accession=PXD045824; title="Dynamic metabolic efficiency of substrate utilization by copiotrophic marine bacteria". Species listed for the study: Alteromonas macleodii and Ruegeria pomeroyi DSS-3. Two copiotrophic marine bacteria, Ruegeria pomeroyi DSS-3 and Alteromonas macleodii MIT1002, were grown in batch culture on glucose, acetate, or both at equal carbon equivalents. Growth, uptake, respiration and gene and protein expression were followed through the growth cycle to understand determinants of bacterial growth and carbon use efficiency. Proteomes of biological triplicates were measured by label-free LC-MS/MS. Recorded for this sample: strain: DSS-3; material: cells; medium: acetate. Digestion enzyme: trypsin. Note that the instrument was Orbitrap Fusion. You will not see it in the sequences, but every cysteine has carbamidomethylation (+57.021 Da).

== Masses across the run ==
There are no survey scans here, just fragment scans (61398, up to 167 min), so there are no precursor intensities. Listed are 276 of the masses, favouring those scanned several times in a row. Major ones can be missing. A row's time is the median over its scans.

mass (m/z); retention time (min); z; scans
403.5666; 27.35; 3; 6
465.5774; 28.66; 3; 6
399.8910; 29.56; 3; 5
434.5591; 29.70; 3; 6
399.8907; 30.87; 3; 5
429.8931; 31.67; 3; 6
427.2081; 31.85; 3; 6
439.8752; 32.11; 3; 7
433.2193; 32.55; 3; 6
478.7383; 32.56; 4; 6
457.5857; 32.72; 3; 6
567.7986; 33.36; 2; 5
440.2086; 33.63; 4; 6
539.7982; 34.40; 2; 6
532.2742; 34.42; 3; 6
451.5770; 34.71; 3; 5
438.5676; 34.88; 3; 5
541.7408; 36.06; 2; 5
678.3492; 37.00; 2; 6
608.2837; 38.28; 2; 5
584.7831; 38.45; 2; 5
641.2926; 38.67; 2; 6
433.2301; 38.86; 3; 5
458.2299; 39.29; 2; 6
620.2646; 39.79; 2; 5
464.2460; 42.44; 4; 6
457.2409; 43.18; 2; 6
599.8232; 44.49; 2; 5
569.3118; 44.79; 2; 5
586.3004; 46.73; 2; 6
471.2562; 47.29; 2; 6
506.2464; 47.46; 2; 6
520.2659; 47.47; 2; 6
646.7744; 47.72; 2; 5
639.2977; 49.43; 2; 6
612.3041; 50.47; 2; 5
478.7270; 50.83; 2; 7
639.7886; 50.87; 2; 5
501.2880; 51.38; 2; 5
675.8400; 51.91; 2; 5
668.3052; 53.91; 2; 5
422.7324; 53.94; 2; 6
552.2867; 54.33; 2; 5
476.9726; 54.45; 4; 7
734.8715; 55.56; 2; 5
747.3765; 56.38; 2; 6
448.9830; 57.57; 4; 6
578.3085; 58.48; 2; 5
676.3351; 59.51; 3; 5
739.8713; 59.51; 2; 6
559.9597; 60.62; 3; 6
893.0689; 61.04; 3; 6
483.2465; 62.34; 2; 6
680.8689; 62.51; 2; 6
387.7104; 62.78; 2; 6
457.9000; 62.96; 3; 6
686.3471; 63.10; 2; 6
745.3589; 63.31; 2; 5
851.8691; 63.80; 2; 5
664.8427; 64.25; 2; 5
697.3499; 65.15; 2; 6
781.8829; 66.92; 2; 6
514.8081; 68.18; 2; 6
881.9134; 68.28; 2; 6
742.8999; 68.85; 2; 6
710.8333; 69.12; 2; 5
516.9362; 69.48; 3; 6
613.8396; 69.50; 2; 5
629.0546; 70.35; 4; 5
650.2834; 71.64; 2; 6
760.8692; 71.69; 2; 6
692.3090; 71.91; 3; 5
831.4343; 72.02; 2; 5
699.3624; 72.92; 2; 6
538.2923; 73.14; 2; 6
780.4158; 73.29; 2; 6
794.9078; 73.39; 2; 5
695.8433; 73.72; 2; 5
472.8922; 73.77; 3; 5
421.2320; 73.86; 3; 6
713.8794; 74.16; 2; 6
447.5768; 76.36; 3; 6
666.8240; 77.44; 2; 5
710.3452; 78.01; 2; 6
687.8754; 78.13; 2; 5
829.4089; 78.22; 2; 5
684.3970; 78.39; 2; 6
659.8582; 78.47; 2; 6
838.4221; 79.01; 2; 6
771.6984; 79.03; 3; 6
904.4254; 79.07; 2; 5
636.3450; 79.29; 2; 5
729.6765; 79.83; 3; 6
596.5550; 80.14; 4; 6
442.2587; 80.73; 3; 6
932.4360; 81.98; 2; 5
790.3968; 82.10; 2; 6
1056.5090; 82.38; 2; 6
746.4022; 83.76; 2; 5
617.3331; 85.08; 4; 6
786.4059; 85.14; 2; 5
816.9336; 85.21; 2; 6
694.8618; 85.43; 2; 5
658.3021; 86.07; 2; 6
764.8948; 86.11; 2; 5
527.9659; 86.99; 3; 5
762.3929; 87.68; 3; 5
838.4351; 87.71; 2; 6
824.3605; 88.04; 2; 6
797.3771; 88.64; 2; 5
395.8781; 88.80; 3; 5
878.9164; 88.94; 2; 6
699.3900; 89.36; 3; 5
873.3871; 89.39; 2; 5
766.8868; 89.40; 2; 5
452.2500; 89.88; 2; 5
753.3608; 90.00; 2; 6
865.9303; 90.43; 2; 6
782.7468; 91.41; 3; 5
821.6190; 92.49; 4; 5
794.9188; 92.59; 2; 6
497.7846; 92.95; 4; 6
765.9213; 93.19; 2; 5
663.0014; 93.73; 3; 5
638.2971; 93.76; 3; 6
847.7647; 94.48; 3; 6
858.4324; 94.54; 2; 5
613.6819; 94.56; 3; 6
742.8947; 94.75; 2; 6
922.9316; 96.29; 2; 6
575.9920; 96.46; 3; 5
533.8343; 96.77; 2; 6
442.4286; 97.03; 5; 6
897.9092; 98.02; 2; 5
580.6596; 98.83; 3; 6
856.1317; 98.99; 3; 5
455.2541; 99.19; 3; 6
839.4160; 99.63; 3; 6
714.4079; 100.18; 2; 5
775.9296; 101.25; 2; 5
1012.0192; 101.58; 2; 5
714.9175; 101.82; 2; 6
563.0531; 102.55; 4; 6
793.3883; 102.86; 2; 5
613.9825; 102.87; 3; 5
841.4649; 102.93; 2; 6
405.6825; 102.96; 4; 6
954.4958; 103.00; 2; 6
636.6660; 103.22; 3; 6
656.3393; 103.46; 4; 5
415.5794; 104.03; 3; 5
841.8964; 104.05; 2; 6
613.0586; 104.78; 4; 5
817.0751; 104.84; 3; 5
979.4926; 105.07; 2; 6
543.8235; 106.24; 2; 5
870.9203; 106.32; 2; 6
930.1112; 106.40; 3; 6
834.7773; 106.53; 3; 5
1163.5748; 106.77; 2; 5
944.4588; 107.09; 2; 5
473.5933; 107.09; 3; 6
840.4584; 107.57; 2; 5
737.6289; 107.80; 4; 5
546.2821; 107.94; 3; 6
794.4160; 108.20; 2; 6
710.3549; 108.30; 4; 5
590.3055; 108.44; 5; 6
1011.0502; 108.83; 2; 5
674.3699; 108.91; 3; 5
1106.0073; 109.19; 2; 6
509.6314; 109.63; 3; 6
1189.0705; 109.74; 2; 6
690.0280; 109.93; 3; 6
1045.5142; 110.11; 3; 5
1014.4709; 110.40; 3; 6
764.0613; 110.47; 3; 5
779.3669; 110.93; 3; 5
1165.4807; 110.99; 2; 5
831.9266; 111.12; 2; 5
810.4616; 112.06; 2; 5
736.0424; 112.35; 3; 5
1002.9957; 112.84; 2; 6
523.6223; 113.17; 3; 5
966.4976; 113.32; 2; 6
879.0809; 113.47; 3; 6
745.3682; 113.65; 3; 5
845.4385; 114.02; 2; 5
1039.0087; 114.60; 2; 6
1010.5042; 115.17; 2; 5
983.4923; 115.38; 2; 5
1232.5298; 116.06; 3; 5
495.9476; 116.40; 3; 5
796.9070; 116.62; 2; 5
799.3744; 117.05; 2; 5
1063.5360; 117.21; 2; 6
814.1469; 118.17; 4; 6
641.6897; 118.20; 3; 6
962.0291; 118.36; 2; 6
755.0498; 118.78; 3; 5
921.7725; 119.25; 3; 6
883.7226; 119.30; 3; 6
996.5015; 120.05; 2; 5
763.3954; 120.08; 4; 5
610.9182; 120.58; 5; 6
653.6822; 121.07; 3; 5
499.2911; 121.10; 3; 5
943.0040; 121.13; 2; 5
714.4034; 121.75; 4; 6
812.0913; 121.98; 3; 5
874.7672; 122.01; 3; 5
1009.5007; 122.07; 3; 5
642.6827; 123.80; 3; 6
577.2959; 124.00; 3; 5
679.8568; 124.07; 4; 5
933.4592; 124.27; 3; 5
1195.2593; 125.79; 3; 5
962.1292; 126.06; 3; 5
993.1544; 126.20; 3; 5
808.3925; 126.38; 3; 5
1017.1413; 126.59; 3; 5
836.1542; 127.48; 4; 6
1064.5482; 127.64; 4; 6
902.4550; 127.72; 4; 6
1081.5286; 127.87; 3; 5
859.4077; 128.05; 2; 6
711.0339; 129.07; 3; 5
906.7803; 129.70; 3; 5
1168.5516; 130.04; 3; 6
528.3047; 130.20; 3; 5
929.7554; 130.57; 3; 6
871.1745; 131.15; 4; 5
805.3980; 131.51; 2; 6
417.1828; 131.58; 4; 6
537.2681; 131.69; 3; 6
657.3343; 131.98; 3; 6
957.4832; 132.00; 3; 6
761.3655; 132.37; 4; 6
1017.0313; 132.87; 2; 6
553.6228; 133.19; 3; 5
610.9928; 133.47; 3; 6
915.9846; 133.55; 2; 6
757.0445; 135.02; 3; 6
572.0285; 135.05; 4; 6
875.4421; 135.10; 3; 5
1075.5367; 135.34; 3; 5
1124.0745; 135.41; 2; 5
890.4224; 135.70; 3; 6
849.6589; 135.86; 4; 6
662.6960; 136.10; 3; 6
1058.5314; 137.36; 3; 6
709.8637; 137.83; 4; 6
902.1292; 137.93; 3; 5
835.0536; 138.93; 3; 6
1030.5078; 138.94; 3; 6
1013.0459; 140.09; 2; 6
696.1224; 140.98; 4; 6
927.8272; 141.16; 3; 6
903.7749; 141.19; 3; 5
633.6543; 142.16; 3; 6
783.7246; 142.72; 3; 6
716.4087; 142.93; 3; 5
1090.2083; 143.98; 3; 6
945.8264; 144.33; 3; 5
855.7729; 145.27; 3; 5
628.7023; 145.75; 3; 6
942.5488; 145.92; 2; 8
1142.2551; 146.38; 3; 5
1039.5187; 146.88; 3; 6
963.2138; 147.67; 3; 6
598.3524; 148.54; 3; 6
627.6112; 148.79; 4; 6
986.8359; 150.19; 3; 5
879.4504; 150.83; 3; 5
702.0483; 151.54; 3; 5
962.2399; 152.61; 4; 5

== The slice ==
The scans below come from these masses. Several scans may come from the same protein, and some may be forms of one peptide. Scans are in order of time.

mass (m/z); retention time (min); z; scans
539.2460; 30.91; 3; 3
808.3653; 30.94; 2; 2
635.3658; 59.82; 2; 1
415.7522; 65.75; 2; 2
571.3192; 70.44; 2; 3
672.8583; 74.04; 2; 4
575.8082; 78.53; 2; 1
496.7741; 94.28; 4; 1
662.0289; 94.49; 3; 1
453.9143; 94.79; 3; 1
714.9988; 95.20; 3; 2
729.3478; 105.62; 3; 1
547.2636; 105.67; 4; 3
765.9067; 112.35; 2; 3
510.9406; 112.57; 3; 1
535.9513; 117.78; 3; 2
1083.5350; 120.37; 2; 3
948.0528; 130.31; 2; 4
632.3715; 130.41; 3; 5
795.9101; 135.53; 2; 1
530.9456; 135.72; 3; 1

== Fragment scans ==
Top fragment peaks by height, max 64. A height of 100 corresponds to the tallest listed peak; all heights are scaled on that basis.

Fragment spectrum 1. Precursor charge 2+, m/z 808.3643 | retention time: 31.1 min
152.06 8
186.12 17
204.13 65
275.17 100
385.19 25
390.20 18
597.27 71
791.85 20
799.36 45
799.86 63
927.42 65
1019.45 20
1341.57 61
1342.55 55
Marked peaks: y2+ +GK = 204.13, y3+ +A = 275.17, y4+ +D = 390.20, y11+ = 1019.45, b5+ = 385.19, b7+ +PD = 597.27, b9+ +MA = 799.36, b10+ +Q = 927.42, b15+ = 1341.57, y2-H2O+ = 186.12, prec-NH3++ = 799.86
Suggested sequence: GGGGRPDMAQGGGQDAGK (90%)
From: Alanine--tRNA ligase (alaS, Q5LRU1)

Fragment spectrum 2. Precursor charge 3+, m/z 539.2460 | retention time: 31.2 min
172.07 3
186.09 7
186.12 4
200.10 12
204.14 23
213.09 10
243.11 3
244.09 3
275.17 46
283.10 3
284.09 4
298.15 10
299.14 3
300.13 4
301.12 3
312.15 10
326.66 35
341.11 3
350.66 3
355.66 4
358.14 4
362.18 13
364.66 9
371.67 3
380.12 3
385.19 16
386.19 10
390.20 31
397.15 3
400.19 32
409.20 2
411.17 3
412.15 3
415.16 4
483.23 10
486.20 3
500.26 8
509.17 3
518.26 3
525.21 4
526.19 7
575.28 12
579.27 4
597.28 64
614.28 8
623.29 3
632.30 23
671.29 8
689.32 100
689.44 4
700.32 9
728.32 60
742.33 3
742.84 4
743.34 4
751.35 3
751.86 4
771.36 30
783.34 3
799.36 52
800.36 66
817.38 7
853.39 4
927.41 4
The same neutral mass as scan 1, at another charge and at about the same time. Shared peaks include that scan's b5+, b7+, b9+, b10+, y2+, y3+ and y4+.
Marked peaks: y2+ +GK = 204.14, y3+ +A = 275.17, y4+ +D = 390.20, y5+ +Q = 518.26, y6+ +G = 575.28, y7+ +G = 632.30, y8+ +G = 689.32, y9+ +Q = 817.38, y9++ = 409.20, y16++ = 751.35, b3+ +GGG = 172.07, b5+ +GR = 385.19, b7+ +PD = 597.28, b7++ = 299.14, b8+ +M = 728.32, b8++ = 364.66, b9+ +A = 799.36, b9++ = 400.19, b10+ +Q = 927.41, y2-H2O+ = 186.12, y9-NH3+ = 800.36, y16-NH3++ = 742.84, b7-H2O+ = 579.27, b8-H2O++ = 355.66, a8+ = 700.32, a9+ = 771.36, QG internal = 186.09, AQ internal = 200.10, PD internal = 213.09, QGG internal = 243.11, QD internal = 244.09, QGGG internal = 300.13, GQD internal = 301.12, GGQD internal = 358.14, y16-NH3++ isotope = 743.34, y16++ isotope = 751.86
Suggested sequence: GGGGRPDMAQGGGQDAGK (99%)
From: Alanine--tRNA ligase (alaS, Q5LRU1)

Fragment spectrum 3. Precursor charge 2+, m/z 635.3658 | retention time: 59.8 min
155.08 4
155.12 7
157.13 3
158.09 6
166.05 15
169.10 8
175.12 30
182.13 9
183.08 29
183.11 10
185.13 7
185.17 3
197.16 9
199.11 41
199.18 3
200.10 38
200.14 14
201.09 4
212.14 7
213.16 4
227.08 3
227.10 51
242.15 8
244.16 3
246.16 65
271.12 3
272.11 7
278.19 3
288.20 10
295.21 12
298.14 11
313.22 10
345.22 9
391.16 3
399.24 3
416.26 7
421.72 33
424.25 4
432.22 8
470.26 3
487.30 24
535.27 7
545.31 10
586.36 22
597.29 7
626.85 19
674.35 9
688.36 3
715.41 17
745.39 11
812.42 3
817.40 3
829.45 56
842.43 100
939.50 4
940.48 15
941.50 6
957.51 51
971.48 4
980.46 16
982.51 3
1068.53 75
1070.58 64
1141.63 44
Marked peaks: y1+ +R = 175.12, y2+ +L = 288.20, y3+ +Q = 416.26, y4+ +A = 487.30, y5+ +V = 586.36, y6+ +E = 715.41, y7+ +N = 829.45, y8+ +Q = 957.51, y10+ +AL = 1141.63, b2+ +KA = 200.14, b3+ +L = 313.22, y1-NH3+ = 158.09, y3-NH3+ = 399.24, y7-NH3+ = 812.42, y8-H2O+ = 939.50, y8-NH3+ = 940.48, y8-H2O++ = 470.26, b2-H2O+ = 182.13, b2-NH3+ = 183.11, b3-H2O+ = 295.21, b4-NH3+ = 424.25, prec-NH3++ = 626.85, AL-CO internal = 157.13, AL internal = 185.13, LQ internal = 242.15
Suggested sequence: KALQNEVAQLR (99%)
From: Alanine--tRNA ligase (alaS, Q5LRU1)
Likely interfering peptide: AQPEPAELADAR/2 at m/z 634.32, with b2+ = 200.10, y2+ = 246.16, y4+ = 432.22, y5+ = 545.31, y7+ = 745.39, y8+ = 842.43, y9+ = 971.48, y10+ = 1068.53

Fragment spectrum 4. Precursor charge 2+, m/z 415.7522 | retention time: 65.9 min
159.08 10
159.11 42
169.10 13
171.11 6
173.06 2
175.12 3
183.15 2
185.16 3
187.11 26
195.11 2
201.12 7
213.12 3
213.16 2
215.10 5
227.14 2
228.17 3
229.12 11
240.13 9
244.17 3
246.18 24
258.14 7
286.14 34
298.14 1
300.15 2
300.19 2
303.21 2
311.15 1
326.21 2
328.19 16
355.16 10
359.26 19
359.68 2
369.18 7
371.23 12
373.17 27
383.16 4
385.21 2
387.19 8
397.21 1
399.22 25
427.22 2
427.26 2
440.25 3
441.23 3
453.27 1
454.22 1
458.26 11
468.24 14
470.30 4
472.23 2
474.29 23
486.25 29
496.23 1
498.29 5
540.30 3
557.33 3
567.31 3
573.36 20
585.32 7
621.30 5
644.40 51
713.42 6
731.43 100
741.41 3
Marked peaks: y2+ +VK = 246.18, y3+ +L = 359.26, y4+ +D = 474.29, y5+ +V = 573.36, y6+ +A = 644.40, y7+ +S = 731.43, b2+ +VS = 187.11, b3+ +A = 258.14, b6+ +VDL = 585.32, y2-H2O+ = 228.17, y7-H2O+ = 713.42, b2-H2O+ = 169.10, b3-H2O+ = 240.13, b5-H2O+ = 454.22, b6-H2O+ = 567.31, a2+ = 159.11, a6+ = 557.33, SA internal = 159.08, AV internal = 171.11, LV-CO internal = 185.16, DL-CO internal = 201.12, LV internal = 213.16, VD internal = 215.10, DL internal = 229.12, AVD internal = 286.14, VDL internal = 328.19, SAVD internal = 373.17, AVDL internal = 399.22, VDLV internal = 427.26
Suggested sequence: VSAVDLVK (99%)
From: Alanine--tRNA ligase (alaS, Q5LRU1)

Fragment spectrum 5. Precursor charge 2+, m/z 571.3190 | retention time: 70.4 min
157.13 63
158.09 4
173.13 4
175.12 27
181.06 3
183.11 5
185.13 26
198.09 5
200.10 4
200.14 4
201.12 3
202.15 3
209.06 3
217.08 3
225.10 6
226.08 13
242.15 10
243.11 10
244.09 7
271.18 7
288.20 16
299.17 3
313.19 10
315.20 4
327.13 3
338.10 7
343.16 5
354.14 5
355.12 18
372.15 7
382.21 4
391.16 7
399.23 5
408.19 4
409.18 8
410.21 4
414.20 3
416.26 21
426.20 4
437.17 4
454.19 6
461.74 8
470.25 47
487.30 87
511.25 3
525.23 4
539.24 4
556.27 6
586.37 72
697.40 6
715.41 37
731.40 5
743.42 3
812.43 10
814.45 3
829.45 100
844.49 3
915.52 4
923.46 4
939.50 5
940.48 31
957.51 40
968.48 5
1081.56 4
Against scan 3, this peptide measures about 128.09 Da lighter. Recurring here: scan 3's y1+, y2+, y3+, y4+, y5+, y6+, y7+ and y8+. Shifted by that mass: scan 3's b3+ to 185.13 (b2+ here).
Marked peaks: y1+ +R = 175.12, y2+ +L = 288.20, y3+ +Q = 416.26, y4+ +A = 487.30, y5+ +V = 586.37, y6+ +E = 715.41, y7+ +N = 829.45, y8+ +Q = 957.51, b2+ +AL = 185.13, b3+ +Q = 313.19, b5+ +NE = 556.27, y1-NH3+ = 158.09, y2-NH3+ = 271.18, y3-NH3+ = 399.23, y6-H2O+ = 697.40, y7-NH3+ = 812.43, y8-H2O+ = 939.50, y8-NH3+ = 940.48, y8-H2O++ = 470.25, b4-NH3+ = 410.21, b5-NH3+ = 539.24, a2+ = 157.13, AQ internal = 200.10, NE-H2O internal = 226.08, LQ internal = 242.15, QN internal = 243.11, NE internal = 244.09, VAQ internal = 299.17, NEV internal = 343.16, QNE-H2O internal = 354.14, QNE internal = 372.15, NEVA internal = 414.20
Suggested sequence: ALQNEVAQLR (99%)
From: Alanine--tRNA ligase (alaS, Q5LRU1)

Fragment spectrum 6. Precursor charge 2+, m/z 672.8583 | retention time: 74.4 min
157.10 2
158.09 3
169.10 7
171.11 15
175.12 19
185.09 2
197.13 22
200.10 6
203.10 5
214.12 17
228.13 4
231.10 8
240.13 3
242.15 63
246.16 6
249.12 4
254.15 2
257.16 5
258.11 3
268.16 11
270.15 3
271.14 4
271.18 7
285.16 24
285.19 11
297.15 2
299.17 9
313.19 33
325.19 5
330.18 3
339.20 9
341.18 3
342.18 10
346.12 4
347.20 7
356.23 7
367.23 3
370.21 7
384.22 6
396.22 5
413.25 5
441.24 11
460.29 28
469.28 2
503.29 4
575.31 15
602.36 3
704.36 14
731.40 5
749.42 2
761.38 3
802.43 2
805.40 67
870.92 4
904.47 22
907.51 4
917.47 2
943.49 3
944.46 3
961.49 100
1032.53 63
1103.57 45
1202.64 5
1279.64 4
Marked peaks: y1+ +R = 175.12, y2+ +A = 246.16, y3+ +T = 347.20, y4+ +L = 460.29, y5+ +D = 575.31, y6+ +E = 704.36, y7+ +T = 805.40, y8+ +V = 904.47, y9+ +G = 961.49, y10+ +A = 1032.53, y11+ +A = 1103.57, y12+ +V = 1202.64, b3+ +AAV = 242.15, b4+ +A = 313.19, b5+ +A = 384.22, b6+ +G = 441.24, y1-NH3+ = 158.09, y3-NH3+ = 330.18, y9-H2O+ = 943.49, y9-NH3+ = 944.46, a4+ = 285.19, a5+ = 356.23, a6+ = 413.25, GV internal = 157.10, AV internal = 171.11, AAG internal = 200.10, TE-CO internal = 203.10, AGV internal = 228.13, TE internal = 231.10, VAAG internal = 299.17, TED internal = 346.12
Suggested sequence: AAVAAGVTEDLTAR (99%)
From: Alanine--tRNA ligase (alaS, Q5LRU1)

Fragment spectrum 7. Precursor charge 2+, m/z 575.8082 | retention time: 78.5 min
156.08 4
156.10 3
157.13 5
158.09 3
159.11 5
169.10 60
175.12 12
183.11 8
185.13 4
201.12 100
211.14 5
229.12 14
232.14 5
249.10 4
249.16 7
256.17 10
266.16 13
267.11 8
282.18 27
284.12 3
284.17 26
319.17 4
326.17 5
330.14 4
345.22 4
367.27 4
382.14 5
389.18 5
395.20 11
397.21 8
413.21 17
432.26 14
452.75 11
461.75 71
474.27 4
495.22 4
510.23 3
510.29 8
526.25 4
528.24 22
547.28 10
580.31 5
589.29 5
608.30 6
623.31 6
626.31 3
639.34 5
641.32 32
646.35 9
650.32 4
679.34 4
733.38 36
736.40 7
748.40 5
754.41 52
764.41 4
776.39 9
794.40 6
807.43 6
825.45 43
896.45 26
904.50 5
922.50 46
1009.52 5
Marked peaks: y2+ +HK = 284.17, y3+ +E = 413.21, y4+ +D = 528.24, y5+ +I = 641.32, y6+ +L = 754.41, y7+ +A = 825.45, y8+ +P = 922.50, y8++ = 461.75, b2+ +DL = 229.12, b3+ +P = 326.17, b4+ +A = 397.21, b5+ +L = 510.29, y2-H2O+ = 266.16, y3-H2O+ = 395.20, y4-H2O+ = 510.23, y5-H2O+ = 623.31, y6-H2O+ = 736.40, y7-H2O+ = 807.43, y8-H2O++ = 452.75, a2+ = 201.12, AL-CO internal = 157.13, PA internal = 169.10, AL internal = 185.13, LP internal = 211.14, EH-H2O internal = 249.10, EH internal = 267.11, LPA internal = 282.18, DEH internal = 382.14, IDEH internal = 495.22, PALIDE internal = 639.34
Suggested sequence: DLPALIDEHK (99%)
From: Alanine--tRNA ligase (alaS, Q5LRU1)
Likely interfering peptide: AALYSVDISGR/2 at m/z 576.31, with y1+ = 175.12, y2+ = 232.14, b3+ = 256.17, y3+ = 319.17, y4+ = 432.26, y5+ = 547.28, y6+ = 646.35, y7+ = 733.38, y8+ = 896.45, y9+ = 1009.52

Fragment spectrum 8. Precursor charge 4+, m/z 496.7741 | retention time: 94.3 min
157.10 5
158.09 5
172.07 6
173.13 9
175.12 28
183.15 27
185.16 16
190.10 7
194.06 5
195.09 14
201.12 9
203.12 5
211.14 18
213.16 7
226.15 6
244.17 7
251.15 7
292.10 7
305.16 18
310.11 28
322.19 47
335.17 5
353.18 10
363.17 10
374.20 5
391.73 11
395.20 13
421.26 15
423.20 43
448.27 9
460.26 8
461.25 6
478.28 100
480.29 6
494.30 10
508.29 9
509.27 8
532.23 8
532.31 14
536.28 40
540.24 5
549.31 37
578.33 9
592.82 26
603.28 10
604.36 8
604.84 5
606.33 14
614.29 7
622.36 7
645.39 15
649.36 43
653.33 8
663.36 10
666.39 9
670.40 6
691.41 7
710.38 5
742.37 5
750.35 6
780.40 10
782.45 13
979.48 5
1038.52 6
Marked peaks: y1+ +R = 175.12, y2+ +F = 322.19, y3+ +V = 421.26, y4+ +G = 478.28, y5+ +A = 549.31, y6+ +G = 606.33, y7+ +G = 663.36, b2+ +HG = 195.09, b3+ +D = 310.11, b4+ +I = 423.20, b5+ +I = 536.28, b6+ +L = 649.36, b9++ +KPL = 494.30, b13+++ = 460.26, y1-NH3+ = 158.09, y2-NH3+ = 305.16, y4-NH3+ = 461.25, b3-H2O+ = 292.10, a4+ = 395.20, a5+ = 508.29, GV internal = 157.10, GN internal = 172.07, PL-CO internal = 183.15, PL internal = 211.14, KP internal = 226.15, PLY internal = 374.20
Suggested sequence: HGDIILKPLYGNGGAGVFR (99%)
From: Glutathione synthetase (gshB, Q5LWE1)

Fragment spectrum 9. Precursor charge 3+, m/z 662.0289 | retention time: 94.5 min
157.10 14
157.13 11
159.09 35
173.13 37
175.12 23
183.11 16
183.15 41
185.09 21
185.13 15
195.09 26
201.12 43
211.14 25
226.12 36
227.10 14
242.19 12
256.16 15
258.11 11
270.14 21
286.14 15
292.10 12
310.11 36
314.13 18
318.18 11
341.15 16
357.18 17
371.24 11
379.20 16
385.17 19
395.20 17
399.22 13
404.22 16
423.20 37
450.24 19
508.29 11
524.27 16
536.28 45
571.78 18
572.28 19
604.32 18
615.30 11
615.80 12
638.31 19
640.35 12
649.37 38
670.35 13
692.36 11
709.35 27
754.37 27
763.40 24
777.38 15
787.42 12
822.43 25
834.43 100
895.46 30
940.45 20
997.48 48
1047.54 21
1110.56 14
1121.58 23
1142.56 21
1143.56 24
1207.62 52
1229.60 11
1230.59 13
Same neutral mass as scan 8, at another charge and at about the same time. The peaks in common include that scan's b2+, b3+, b4+, b5+, b6+ and y1+.
Marked peaks: y1+ +R = 175.12, y9+ = 834.43, y10+ +Y = 997.48, y11+ +L = 1110.56, y12+ +P = 1207.62, y12++ = 604.32, b2+ +HG = 195.09, b3+ +D = 310.11, b4+ +I = 423.20, b5+ +I = 536.28, b6+ +L = 649.37, y3-NH3+ = 404.22, b3-H2O+ = 292.10, a4+ = 395.20, a5+ = 508.29, GDI internal = 286.14, GDII internal = 399.22
Suggested sequence: HGDIILKPLYGNGGAGVFR (99%)
From: Glutathione synthetase (gshB, Q5LWE1)
Likely interfering peptide: SPEAIAALSPEEFHVTQR/3 at m/z 661.34, with b2+ = 185.09, b3+ = 314.13, b4+ = 385.17, y5+ = 640.35, y6+ = 787.42, y9+ = 1142.56, y10+ = 1229.60

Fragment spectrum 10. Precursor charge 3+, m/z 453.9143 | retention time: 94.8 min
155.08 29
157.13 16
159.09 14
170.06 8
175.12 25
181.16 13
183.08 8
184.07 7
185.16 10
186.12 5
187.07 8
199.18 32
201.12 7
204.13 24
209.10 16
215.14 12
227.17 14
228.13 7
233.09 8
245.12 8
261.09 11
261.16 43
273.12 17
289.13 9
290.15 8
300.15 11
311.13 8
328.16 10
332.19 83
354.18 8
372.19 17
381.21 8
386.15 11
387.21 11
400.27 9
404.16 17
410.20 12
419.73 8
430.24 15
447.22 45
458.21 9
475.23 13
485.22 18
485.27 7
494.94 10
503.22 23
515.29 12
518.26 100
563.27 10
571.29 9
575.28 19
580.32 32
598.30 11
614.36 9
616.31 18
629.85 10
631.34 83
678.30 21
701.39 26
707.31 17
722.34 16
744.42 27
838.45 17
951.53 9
Marked peaks: y2+ +GK = 204.13, y3+ +G = 261.16, y4+ +A = 332.19, y5+ +D = 447.22, y6+ +A = 518.26, y7+ +I = 631.34, y8+ +L = 744.42, b5+ = 404.16, b6+ +V = 503.22, b7+ +L = 616.31, y2-H2O+ = 186.12, b5-H2O+ = 386.15, b6-H2O+ = 485.22, b7-H2O+ = 598.30, a6+ = 475.23, AD internal = 187.07, LL-CO internal = 199.18, LL internal = 227.17, GAV internal = 228.13, GSGA internal = 273.12, IAD internal = 300.15
Suggested sequence: MGSGAVLLIADAGGK (99%)
From: Alanine--tRNA ligase (alaS, Q5LRU1)

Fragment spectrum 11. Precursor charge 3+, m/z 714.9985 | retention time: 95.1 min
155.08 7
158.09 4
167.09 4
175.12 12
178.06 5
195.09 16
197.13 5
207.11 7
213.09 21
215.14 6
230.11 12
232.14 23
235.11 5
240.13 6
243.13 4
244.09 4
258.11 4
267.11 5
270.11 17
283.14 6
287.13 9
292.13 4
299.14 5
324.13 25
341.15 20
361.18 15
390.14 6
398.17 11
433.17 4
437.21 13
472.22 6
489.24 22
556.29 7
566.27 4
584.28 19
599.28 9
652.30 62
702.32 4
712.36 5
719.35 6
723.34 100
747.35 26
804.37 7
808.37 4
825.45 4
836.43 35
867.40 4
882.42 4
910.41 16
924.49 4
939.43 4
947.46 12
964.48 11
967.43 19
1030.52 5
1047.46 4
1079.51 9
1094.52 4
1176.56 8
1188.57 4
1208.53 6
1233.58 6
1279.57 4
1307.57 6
Marked peaks: y1+ +R = 175.12, y2+ +G = 232.14, y3+ +E = 361.18, y4+ +Q = 489.24, y5+ +Y = 652.30, y6+ +A = 723.34, y7+ +L = 836.43, y8+ +Q = 964.48, y9+ +D = 1079.51, y10+ +P = 1176.56, y11+ +G = 1233.58, b2+ +GH = 195.09, b3+ +E = 324.13, b4+ +L = 437.21, b5+ +F = 584.28, b6+ +Y = 747.35, b7+ +Y = 910.41, b8+ +G = 967.43, b11+ +PDQ = 1307.57, y1-NH3+ = 158.09, y4-NH3+ = 472.22, y8-NH3+ = 947.46, b5-H2O+ = 566.27, a2+ = 167.09, a5+ = 556.29, a6+ = 719.35, a7+ = 882.42, a8+ = 939.43, a11+ = 1279.57, GP internal = 155.08, AY-CO internal = 207.11, PD internal = 213.09, EL-CO internal = 215.14, QE-CO internal = 230.11, AY internal = 235.11, EL internal = 243.13, DQ internal = 244.09, QE internal = 258.11, HE internal = 267.11, GPD internal = 270.11, YQ internal = 292.13, PDQ internal = 341.15, GPDQ internal = 398.17, YGPD internal = 433.17
Suggested sequence: GHELFYYGPDQLAYQEGR (99%)
From: Glutathione synthetase (gshB, Q5LWE1)

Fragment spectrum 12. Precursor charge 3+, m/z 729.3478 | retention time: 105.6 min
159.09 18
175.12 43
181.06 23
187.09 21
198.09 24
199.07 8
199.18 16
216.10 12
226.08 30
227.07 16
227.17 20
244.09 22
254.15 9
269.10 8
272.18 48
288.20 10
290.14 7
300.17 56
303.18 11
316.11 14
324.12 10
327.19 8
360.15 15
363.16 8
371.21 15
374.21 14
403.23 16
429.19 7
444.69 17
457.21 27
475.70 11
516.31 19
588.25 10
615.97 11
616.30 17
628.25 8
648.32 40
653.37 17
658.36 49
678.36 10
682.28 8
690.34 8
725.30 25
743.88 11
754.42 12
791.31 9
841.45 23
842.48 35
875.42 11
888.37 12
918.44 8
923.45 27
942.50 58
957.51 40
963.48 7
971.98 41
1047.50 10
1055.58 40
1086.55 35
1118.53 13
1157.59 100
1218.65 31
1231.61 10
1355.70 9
Marked peaks: y1+ +R = 175.12, y2+ +D = 290.14, y3+ +L = 403.23, y4+ +L = 516.31, y5+ +H = 653.37, y5++ = 327.19, y6+ +T = 754.42, y7+ +S = 841.45, y8+ +T = 942.50, y9+ +I = 1055.58, y10+ +Y = 1218.65, y11+ +H = 1355.70, y11++ = 678.36, y12++ +M = 743.88, y15++ +PFD = 923.45, y15+++ = 615.97, y16++ +P = 971.98, y16+++ = 648.32, b2+ +QD = 244.09, b2-H2O+ = 226.08, b2-NH3+ = 227.07, b3-NH3+ = 324.12, b6-H2O+ = 682.28, b8-H2O++ = 475.70, a2+ = 216.10, PFD internal = 360.15, DPPF internal = 457.21, PPFDM internal = 588.25, PPFDMH internal = 725.30, PFDMHY internal = 791.31, y15+++ isotope = 616.30
Suggested sequence: QDPPFDMHYITSTHLLDR (99%)
From: Glutathione synthetase (gshB, Q5LWE1)
Likely interfering peptide: LWAEDIAGNIAGAR/2 at m/z 728.88, with b2+ = 300.17, y3+ = 303.18, b3+ = 371.21, y4+ = 374.21, y7+ = 658.36, y9+ = 842.48, y10+ = 957.51, y11+ = 1086.55, y12+ = 1157.59

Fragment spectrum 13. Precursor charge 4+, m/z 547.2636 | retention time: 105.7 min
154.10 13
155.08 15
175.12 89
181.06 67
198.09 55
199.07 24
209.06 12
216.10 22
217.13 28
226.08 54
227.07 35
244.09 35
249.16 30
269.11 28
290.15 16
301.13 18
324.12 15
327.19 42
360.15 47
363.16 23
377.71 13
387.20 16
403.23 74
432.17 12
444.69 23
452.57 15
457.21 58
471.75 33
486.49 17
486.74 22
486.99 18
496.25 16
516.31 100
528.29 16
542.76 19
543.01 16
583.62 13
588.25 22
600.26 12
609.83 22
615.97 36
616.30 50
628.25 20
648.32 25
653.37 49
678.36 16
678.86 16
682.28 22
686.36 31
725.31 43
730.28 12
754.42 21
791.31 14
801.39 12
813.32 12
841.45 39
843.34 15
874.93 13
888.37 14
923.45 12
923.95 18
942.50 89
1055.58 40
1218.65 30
Same neutral mass as scan 12, in a different charge state and at about the same time. Recurring here: that scan's y7+, y8+, y9+, y10+, y11++, y15++, y15+++ and y16+++.
Marked peaks: y1+ +R = 175.12, y2+ +D = 290.15, y3+ +L = 403.23, y4+ +L = 516.31, y5+ +H = 653.37, y5++ = 327.19, y6+ +T = 754.42, y6++ = 377.71, y7+ +S = 841.45, y8+ +T = 942.50, y8++ = 471.75, y9+ +I = 1055.58, y9++ = 528.29, y10+ +Y = 1218.65, y10++ = 609.83, y11++ +H = 678.36, y11+++ = 452.57, y12+++ +M = 496.25, y13++ +D = 801.39, y14++ +F = 874.93, y14+++ = 583.62, y15++ +P = 923.45, y15+++ = 615.97, y16+++ +P = 648.32, y16++++ = 486.49, b2+ +QD = 244.09, b2-H2O+ = 226.08, b2-NH3+ = 227.07, b3-NH3+ = 324.12, b6-H2O+ = 682.28, b7-H2O+ = 813.32, a2+ = 216.10, prec-H2O++++ = 542.76, prec-NH3++++ = 543.01, MH internal = 269.11, HY internal = 301.13, PFD internal = 360.15, MHY internal = 432.17, DPPF internal = 457.21, PPFDM internal = 588.25, PFDMH internal = 628.25, PPFDMH internal = 725.31, PFDMHY internal = 791.31, y16++++ isotope = 486.74, y16++++ 2nd isotope = 486.99, y15+++ isotope = 616.30, y11++ isotope = 678.86, y15++ isotope = 923.95
Suggested sequence: QDPPFDMHYITSTHLLDR (99%)
From: Glutathione synthetase (gshB, Q5LWE1)

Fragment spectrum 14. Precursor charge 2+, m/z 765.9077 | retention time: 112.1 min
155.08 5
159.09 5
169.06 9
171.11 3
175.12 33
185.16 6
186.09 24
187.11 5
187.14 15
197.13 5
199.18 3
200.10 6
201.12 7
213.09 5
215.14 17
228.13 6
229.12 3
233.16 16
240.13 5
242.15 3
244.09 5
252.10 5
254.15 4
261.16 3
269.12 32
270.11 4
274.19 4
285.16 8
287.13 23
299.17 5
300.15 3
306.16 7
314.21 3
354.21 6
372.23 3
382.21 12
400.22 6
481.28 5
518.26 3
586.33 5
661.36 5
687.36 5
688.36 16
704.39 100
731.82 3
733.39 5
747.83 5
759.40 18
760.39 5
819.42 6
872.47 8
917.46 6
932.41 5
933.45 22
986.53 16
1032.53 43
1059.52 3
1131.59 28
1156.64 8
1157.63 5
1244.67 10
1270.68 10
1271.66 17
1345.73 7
Marked peaks: y1+ +R = 175.12, y2+ +V = 274.19, y5+ +PFW = 704.39, y6+ +D = 819.42, y7+ +N = 933.45, y8+ +V = 1032.53, y9+ +V = 1131.59, y10+ +L = 1244.67, y11+ +T = 1345.73, b2+ +GQ = 186.09, b3+ +T = 287.13, b4+ +L = 400.22, y5-NH3+ = 687.36, b2-NH3+ = 169.06, b3-H2O+ = 269.12, b3-NH3+ = 270.11, b4-H2O+ = 382.21, b5-H2O+ = 481.28, a4+ = 372.23, TL-CO internal = 187.14, TL-H2O internal = 197.13, DP internal = 213.09, TL internal = 215.14, TLV internal = 314.21, imm W = 159.09
Suggested sequence: GQTLVVNDPFWVR (99%)
From: Glutathione synthetase (gshB, Q5LWE1)
Likely interfering peptide: FINGLNLAGIEVDR/2 at m/z 765.92, with b2+ = 261.16, y4+ = 518.26, y6+ = 688.36, y7+ = 759.40, y9+ = 986.53, y12+ = 1270.68

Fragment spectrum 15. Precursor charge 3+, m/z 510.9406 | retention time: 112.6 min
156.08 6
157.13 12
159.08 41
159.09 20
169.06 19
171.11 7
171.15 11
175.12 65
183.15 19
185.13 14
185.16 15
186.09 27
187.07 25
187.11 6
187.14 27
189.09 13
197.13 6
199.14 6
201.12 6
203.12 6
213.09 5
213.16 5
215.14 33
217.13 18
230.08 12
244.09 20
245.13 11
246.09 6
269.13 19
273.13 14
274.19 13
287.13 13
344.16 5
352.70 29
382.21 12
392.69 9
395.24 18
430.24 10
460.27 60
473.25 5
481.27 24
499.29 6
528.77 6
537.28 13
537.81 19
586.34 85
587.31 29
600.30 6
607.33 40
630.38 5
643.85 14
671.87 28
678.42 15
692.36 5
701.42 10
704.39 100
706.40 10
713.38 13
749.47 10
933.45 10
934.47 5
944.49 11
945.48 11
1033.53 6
The same neutral mass as scan 14, at another charge and at about the same time. The peaks in common include that scan's b2+, b3+, y1+, y2+, y5+ and y7+.
Marked peaks: y1+ +R = 175.12, y2+ +V = 274.19, y3+ +W = 460.27, y4+ +F = 607.33, y5+ +P = 704.39, y5++ = 352.70, y7+ +ND = 933.45, b2+ +GQ = 186.09, b3+ +T = 287.13, b2-NH3+ = 169.06, b3-H2O+ = 269.13, b4-H2O+ = 382.21, imm W = 159.09
Suggested sequence: GQTLVVNDPFWVR (99%)
From: Glutathione synthetase (gshB, Q5LWE1)

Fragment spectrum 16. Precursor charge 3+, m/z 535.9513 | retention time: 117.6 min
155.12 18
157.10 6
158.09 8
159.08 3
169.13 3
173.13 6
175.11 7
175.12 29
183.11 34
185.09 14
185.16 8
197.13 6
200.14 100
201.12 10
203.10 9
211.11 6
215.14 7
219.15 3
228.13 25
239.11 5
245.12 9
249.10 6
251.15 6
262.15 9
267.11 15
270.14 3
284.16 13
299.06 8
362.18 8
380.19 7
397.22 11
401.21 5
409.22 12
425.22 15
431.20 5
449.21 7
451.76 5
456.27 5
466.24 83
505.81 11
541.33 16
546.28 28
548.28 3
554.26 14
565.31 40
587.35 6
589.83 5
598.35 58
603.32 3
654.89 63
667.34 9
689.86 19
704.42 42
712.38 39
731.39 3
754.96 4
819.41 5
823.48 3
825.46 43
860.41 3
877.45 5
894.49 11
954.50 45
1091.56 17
Marked peaks: y1+ +R = 175.12, y2+ +S = 262.15, y3+ +F = 409.22, y4+ +G = 466.24, y5+ +V = 565.31, y6+ +F = 712.38, y7+ +L = 825.46, y8+ +E = 954.50, y9+ +H = 1091.56, y9++ = 546.28, y12++ +SSL = 689.86, b2+ +NL = 228.13, y1-NH3+ = 158.09, y2-NH3+ = 245.12, y4-NH3+ = 449.21, y5-NH3+ = 548.28, b2-NH3+ = 211.11, a2+ = 200.14, VG internal = 157.10, LS-CO internal = 173.13, LS-H2O internal = 183.11, LS internal = 201.12, HE-CO internal = 239.11, HE-H2O internal = 249.10, LH internal = 251.15, HE internal = 267.11, LHE-H2O internal = 362.18, LHE internal = 380.19, SSLH internal = 425.22
Suggested sequence: NLSSLHELFVGFSR (99%)
From: Glutathione synthetase (gshB, Q5LWE1)

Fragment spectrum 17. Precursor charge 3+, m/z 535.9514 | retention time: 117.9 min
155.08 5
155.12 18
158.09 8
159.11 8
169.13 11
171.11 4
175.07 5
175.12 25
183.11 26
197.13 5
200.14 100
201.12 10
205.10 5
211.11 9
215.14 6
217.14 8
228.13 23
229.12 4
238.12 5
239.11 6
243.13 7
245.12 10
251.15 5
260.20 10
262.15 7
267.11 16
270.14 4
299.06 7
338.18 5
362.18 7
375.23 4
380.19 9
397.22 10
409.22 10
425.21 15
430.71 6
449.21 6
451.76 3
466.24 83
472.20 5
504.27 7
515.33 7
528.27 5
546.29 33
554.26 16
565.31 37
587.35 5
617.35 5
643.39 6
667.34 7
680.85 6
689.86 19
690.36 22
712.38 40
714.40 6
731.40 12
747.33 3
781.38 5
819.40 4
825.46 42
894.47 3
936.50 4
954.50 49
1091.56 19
Same precursor as scan 16 and at about the same time. Shared peaks include that scan's y4+, y5+, y6+, y7+, y8+, y9+, y9++ and y12++.
Marked peaks: y1+ +R = 175.12, y2+ +S = 262.15, y3+ +F = 409.22, y4+ +G = 466.24, y5+ +V = 565.31, y6+ +F = 712.38, y7+ +L = 825.46, y8+ +E = 954.50, y9+ +H = 1091.56, y9++ = 546.29, y12++ +SSL = 689.86, b2+ +NL = 228.13, b7+ = 781.38, b8+ +L = 894.47, y1-NH3+ = 158.09, y2-NH3+ = 245.12, y4-NH3+ = 449.21, y12-H2O++ = 680.85, b2-NH3+ = 211.11, a2+ = 200.14, SS internal = 175.07, LS-H2O internal = 183.11, LS internal = 201.12, GF internal = 205.10, EL-CO internal = 215.14, HE-CO internal = 239.11, EL internal = 243.13, LH internal = 251.15, HE internal = 267.11, SLH internal = 338.18, LHE-H2O internal = 362.18, LHE internal = 380.19, SSLH internal = 425.21, y12++ isotope = 690.36
Suggested sequence: NLSSLHELFVGFSR (99%)
From: Glutathione synthetase (gshB, Q5LWE1)

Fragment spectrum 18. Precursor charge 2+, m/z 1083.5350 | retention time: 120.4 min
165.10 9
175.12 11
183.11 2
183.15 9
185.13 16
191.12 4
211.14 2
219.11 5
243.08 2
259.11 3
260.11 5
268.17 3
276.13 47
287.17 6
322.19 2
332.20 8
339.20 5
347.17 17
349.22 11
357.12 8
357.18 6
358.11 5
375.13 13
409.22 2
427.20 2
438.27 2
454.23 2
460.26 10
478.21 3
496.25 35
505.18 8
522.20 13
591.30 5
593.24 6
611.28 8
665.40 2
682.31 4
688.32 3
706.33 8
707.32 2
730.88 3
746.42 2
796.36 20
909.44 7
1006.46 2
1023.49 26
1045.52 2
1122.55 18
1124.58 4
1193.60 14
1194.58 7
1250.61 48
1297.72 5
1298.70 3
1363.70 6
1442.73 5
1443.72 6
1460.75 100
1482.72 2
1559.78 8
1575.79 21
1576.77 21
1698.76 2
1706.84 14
Marked peaks: y1+ +R = 175.12, y2+ +F = 322.19, y3+ +S = 409.22, y4+ +S = 496.25, y5+ +D = 611.28, y6+ +A = 682.31, y7+ +N = 796.36, y8+ +I = 909.44, y9+ +N = 1023.49, y10+ +V = 1122.55, y11+ +A = 1193.60, y12+ +G = 1250.61, y13+ +I = 1363.70, y14+ +P = 1460.75, y14++ = 730.88, y15+ +D = 1575.79, y16+ +M = 1706.84, b2+ +IA = 185.13, b3+ +F = 332.20, b4+ +Q = 460.26, b5+ +M = 591.30, b6+ +D = 706.33, y9-NH3+ = 1006.46, y14-H2O+ = 1442.73, y14-NH3+ = 1443.72, b6-H2O+ = 688.32, PI-CO internal = 183.15, AF-CO internal = 191.12, PI internal = 211.14, AF internal = 219.11, QM internal = 260.11, PIG internal = 268.17, FQ internal = 276.13, PIGA internal = 339.20, AFQ internal = 347.17, QMD internal = 375.13, PIGAV internal = 438.27, AFQM internal = 478.21, FQMD internal = 522.20
Suggested sequence: IAFQMDPIGAVNINADSSFR (99%)
From: Glutathione synthetase (gshB, Q5LWE1)

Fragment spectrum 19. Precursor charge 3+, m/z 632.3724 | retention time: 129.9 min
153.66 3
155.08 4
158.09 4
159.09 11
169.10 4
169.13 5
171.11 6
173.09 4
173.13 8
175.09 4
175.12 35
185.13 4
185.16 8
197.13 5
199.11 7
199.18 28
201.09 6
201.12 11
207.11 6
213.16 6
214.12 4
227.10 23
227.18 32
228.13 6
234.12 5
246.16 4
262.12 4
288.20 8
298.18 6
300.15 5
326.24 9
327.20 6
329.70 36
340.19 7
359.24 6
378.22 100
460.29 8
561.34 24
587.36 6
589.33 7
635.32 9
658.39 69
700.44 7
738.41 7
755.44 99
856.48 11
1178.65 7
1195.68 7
Marked peaks: y1+ +R = 175.12, y2+ +A = 246.16, y3+ +I = 359.24, y4+ +T = 460.29, y5+ +T = 561.34, y6+ +P = 658.39, y6++ = 329.70, y7+ +P = 755.44, y7++ = 378.22, y8+ +T = 856.48, y11+ +PEL = 1195.68, b2+ +LL = 227.18, b3+ +V = 326.24, b6+ +LNF = 700.44, y1-NH3+ = 158.09, y7-NH3+ = 738.41, y11-NH3+ = 1178.65, y11-H2O++ = 589.33, a2+ = 199.18, TP-CO internal = 171.11, IA internal = 185.13, LV-CO internal = 185.16, TP internal = 199.11, LV internal = 213.16, PE internal = 227.10, LN internal = 228.13, NF-CO internal = 234.12, NF internal = 262.12, VLN internal = 327.20, PEL internal = 340.19
Suggested sequence: LLVLNFPELTPPTTIAR (99%)
From: Glutathione synthetase (gshB, Q5LWE1)

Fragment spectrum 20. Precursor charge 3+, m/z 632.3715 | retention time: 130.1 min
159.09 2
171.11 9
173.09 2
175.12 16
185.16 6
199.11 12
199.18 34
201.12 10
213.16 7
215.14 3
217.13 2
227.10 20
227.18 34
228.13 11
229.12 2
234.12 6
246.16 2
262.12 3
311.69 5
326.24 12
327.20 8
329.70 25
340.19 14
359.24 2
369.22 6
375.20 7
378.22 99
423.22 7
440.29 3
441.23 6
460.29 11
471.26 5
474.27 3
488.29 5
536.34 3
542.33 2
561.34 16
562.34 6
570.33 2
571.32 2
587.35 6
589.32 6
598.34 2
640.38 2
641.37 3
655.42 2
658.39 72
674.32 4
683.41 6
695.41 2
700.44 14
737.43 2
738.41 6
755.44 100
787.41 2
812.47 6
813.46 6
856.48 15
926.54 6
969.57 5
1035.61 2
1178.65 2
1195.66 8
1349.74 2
Same precursor as scan 19 and at about the same time. The peaks in common include scan 19's y4+, y5+, y6+, y6++, y7+, y7++, y8+ and y11+.
Marked peaks: y1+ +R = 175.12, y2+ +A = 246.16, y3+ +I = 359.24, y4+ +T = 460.29, y5+ +T = 561.34, y6+ +P = 658.39, y6++ = 329.70, y7+ +P = 755.44, y7++ = 378.22, y8+ +T = 856.48, y9+ +L = 969.57, y11+ +PE = 1195.66, y11++ = 598.34, b2+ +LL = 227.18, b3+ +V = 326.24, b6+ +LNF = 700.44, b8+ +PE = 926.54, y6-H2O+ = 640.38, y7-H2O+ = 737.43, y7-NH3+ = 738.41, y7-H2O++ = 369.22, b5-NH3+ = 536.34, b6-NH3+ = 683.41, a2+ = 199.18, TP-CO internal = 171.11, LV-CO internal = 185.16, TP internal = 199.11, LV internal = 213.16, LT internal = 215.14, PE internal = 227.10, LN internal = 228.13, NF-CO internal = 234.12, NF internal = 262.12, VLN internal = 327.20, PEL internal = 340.19, LNF internal = 375.20, LVLN internal = 440.29, PELT internal = 441.23, VLNF internal = 474.27
Suggested sequence: LLVLNFPELTPPTTIAR (99%)
From: Glutathione synthetase (gshB, Q5LWE1)

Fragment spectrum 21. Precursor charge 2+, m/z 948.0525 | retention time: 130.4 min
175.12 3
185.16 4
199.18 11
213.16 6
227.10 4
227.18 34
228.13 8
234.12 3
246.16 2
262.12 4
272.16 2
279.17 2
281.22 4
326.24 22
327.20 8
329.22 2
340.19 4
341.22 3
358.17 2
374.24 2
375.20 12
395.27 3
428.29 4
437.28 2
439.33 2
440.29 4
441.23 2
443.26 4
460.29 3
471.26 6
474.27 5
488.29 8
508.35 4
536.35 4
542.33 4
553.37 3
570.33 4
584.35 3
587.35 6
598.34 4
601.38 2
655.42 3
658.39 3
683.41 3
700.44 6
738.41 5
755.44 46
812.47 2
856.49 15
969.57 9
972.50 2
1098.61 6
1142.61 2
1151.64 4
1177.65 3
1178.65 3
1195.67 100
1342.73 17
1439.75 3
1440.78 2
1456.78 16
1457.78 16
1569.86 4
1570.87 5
The same neutral mass as scan 20, at another charge and at about the same time. Recurring here: that scan's y2+, y4+, y6+, y7+, y8+, y9+, y11+ and y11++.
Marked peaks: y1+ +R = 175.12, y2+ +A = 246.16, y4+ +TI = 460.29, y6+ +PT = 658.39, y7+ +P = 755.44, y8+ +T = 856.49, y9+ +L = 969.57, y10+ +E = 1098.61, y11+ +P = 1195.67, y11++ = 598.34, y12+ +F = 1342.73, y13+ +N = 1456.78, y14+ +L = 1569.86, b2+ +LL = 227.18, b3+ +V = 326.24, b4+ +L = 439.33, b5+ +N = 553.37, b6+ +F = 700.44, y4-NH3+ = 443.26, y7-NH3+ = 738.41, y11-H2O+ = 1177.65, y13-NH3+ = 1439.75, b5-NH3+ = 536.35, b6-NH3+ = 683.41, a2+ = 199.18, LV-CO internal = 185.16, LV internal = 213.16, PE internal = 227.10, LN internal = 228.13, NF-CO internal = 234.12, NF internal = 262.12, VLN internal = 327.20, PEL internal = 340.19, LNF internal = 375.20, LVLN internal = 440.29, PELT internal = 441.23, VLNF internal = 474.27, y11-H2O+ isotope = 1178.65, y13+ isotope = 1457.78, y14+ isotope = 1570.87
Suggested sequence: LLVLNFPELTPPTTIAR (99%)
From: Glutathione synthetase (gshB, Q5LWE1)

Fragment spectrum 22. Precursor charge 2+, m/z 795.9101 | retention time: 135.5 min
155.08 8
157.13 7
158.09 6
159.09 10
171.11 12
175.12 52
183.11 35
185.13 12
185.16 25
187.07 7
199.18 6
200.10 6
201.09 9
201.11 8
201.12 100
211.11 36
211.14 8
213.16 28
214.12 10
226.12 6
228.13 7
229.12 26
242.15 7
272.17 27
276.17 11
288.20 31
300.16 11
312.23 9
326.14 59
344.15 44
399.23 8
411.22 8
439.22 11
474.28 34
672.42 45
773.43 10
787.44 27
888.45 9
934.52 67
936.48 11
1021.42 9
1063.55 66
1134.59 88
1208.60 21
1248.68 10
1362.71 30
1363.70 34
Marked peaks: y1+ +R = 175.12, y2+ +L = 288.20, y3+ +W = 474.28, y5+ +VV = 672.42, y6+ +D = 787.44, y7+ +F = 934.52, y8+ +E = 1063.55, y9+ +A = 1134.59, y11+ +DL = 1362.71, b2+ +EV = 229.12, b3+ +D = 344.15, y1-NH3+ = 158.09, b2-H2O+ = 211.11, b3-H2O+ = 326.14, b4-H2O+ = 439.22, a2+ = 201.12, LA-CO internal = 157.13, LA internal = 185.13, AE internal = 201.09, DLA internal = 300.16, imm W = 159.09, y11+ isotope = 1363.70
Suggested sequence: EVDLAEFDVVWLR (99%)
From: Glutathione synthetase (gshB, Q5LWE1)

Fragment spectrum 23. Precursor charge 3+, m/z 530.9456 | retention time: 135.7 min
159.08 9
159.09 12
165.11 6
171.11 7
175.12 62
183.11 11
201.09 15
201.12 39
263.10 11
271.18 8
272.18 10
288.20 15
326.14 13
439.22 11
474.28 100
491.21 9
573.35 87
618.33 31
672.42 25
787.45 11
Same neutral mass as scan 22, at another charge and at about the same time. The peaks in common include scan 22's y1+, y2+, y3+, y5+ and y6+.
Marked peaks: y1+ +R = 175.12, y2+ +L = 288.20, y3+ +W = 474.28, y4+ +V = 573.35, y5+ +V = 672.42, y6+ +D = 787.45, y2-NH3+ = 271.18, b3-H2O+ = 326.14, b4-H2O+ = 439.22, a2+ = 201.12, AE internal = 201.09, FD internal = 263.10, EFDV internal = 491.21, imm W = 159.09
Suggested sequence: EVDLAEFDVVWLR (99%)
From: Glutathione synthetase (gshB, Q5LWE1)

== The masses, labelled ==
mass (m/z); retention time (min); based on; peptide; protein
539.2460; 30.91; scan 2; GGGGRPDMAQGGGQDAGK; alaS
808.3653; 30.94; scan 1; GGGGRPDMAQGGGQDAGK; alaS
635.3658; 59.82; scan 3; KALQNEVAQLR; alaS
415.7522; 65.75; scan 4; VSAVDLVK; alaS
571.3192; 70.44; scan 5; ALQNEVAQLR; alaS
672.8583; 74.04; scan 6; AAVAAGVTEDLTAR; alaS
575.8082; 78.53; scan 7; DLPALIDEHK; alaS
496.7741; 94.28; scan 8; HGDIILKPLYGNGGAGVFR; gshB
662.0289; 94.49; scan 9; HGDIILKPLYGNGGAGVFR; gshB
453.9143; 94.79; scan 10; MGSGAVLLIADAGGK; alaS
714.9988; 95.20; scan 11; GHELFYYGPDQLAYQEGR; gshB
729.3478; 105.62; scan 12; QDPPFDMHYITSTHLLDR; gshB
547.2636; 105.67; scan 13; QDPPFDMHYITSTHLLDR; gshB
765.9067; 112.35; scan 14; GQTLVVNDPFWVR; gshB
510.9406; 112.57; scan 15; GQTLVVNDPFWVR; gshB
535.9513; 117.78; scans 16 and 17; NLSSLHELFVGFSR; gshB
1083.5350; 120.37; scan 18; IAFQMDPIGAVNINADSSFR; gshB
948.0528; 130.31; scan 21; LLVLNFPELTPPTTIAR; gshB
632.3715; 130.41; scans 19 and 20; LLVLNFPELTPPTTIAR; gshB
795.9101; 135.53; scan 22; EVDLAEFDVVWLR; gshB
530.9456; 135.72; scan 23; EVDLAEFDVVWLR; gshB

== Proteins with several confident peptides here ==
- Scans 1, 2, 3, 4, 5, 6, 7 and 10: 7 peptides of Alanine--tRNA ligase (alaS, Q5LRU1). These scans cover residues 754-764, 801-810, 813-849 and 859-876 of its 890 residues.
- Scans 8, 9, 11, 12, 13, 14, 15, 16, 17, 18, 19, 20, 21, 22 and 23: 8 peptides of Glutathione synthetase (gshB, Q5LWE1). These scans cover residues 3-22, 31-48, 73-103, 106-118, 124-140, 152-170 and 177-190 of its 310 residues.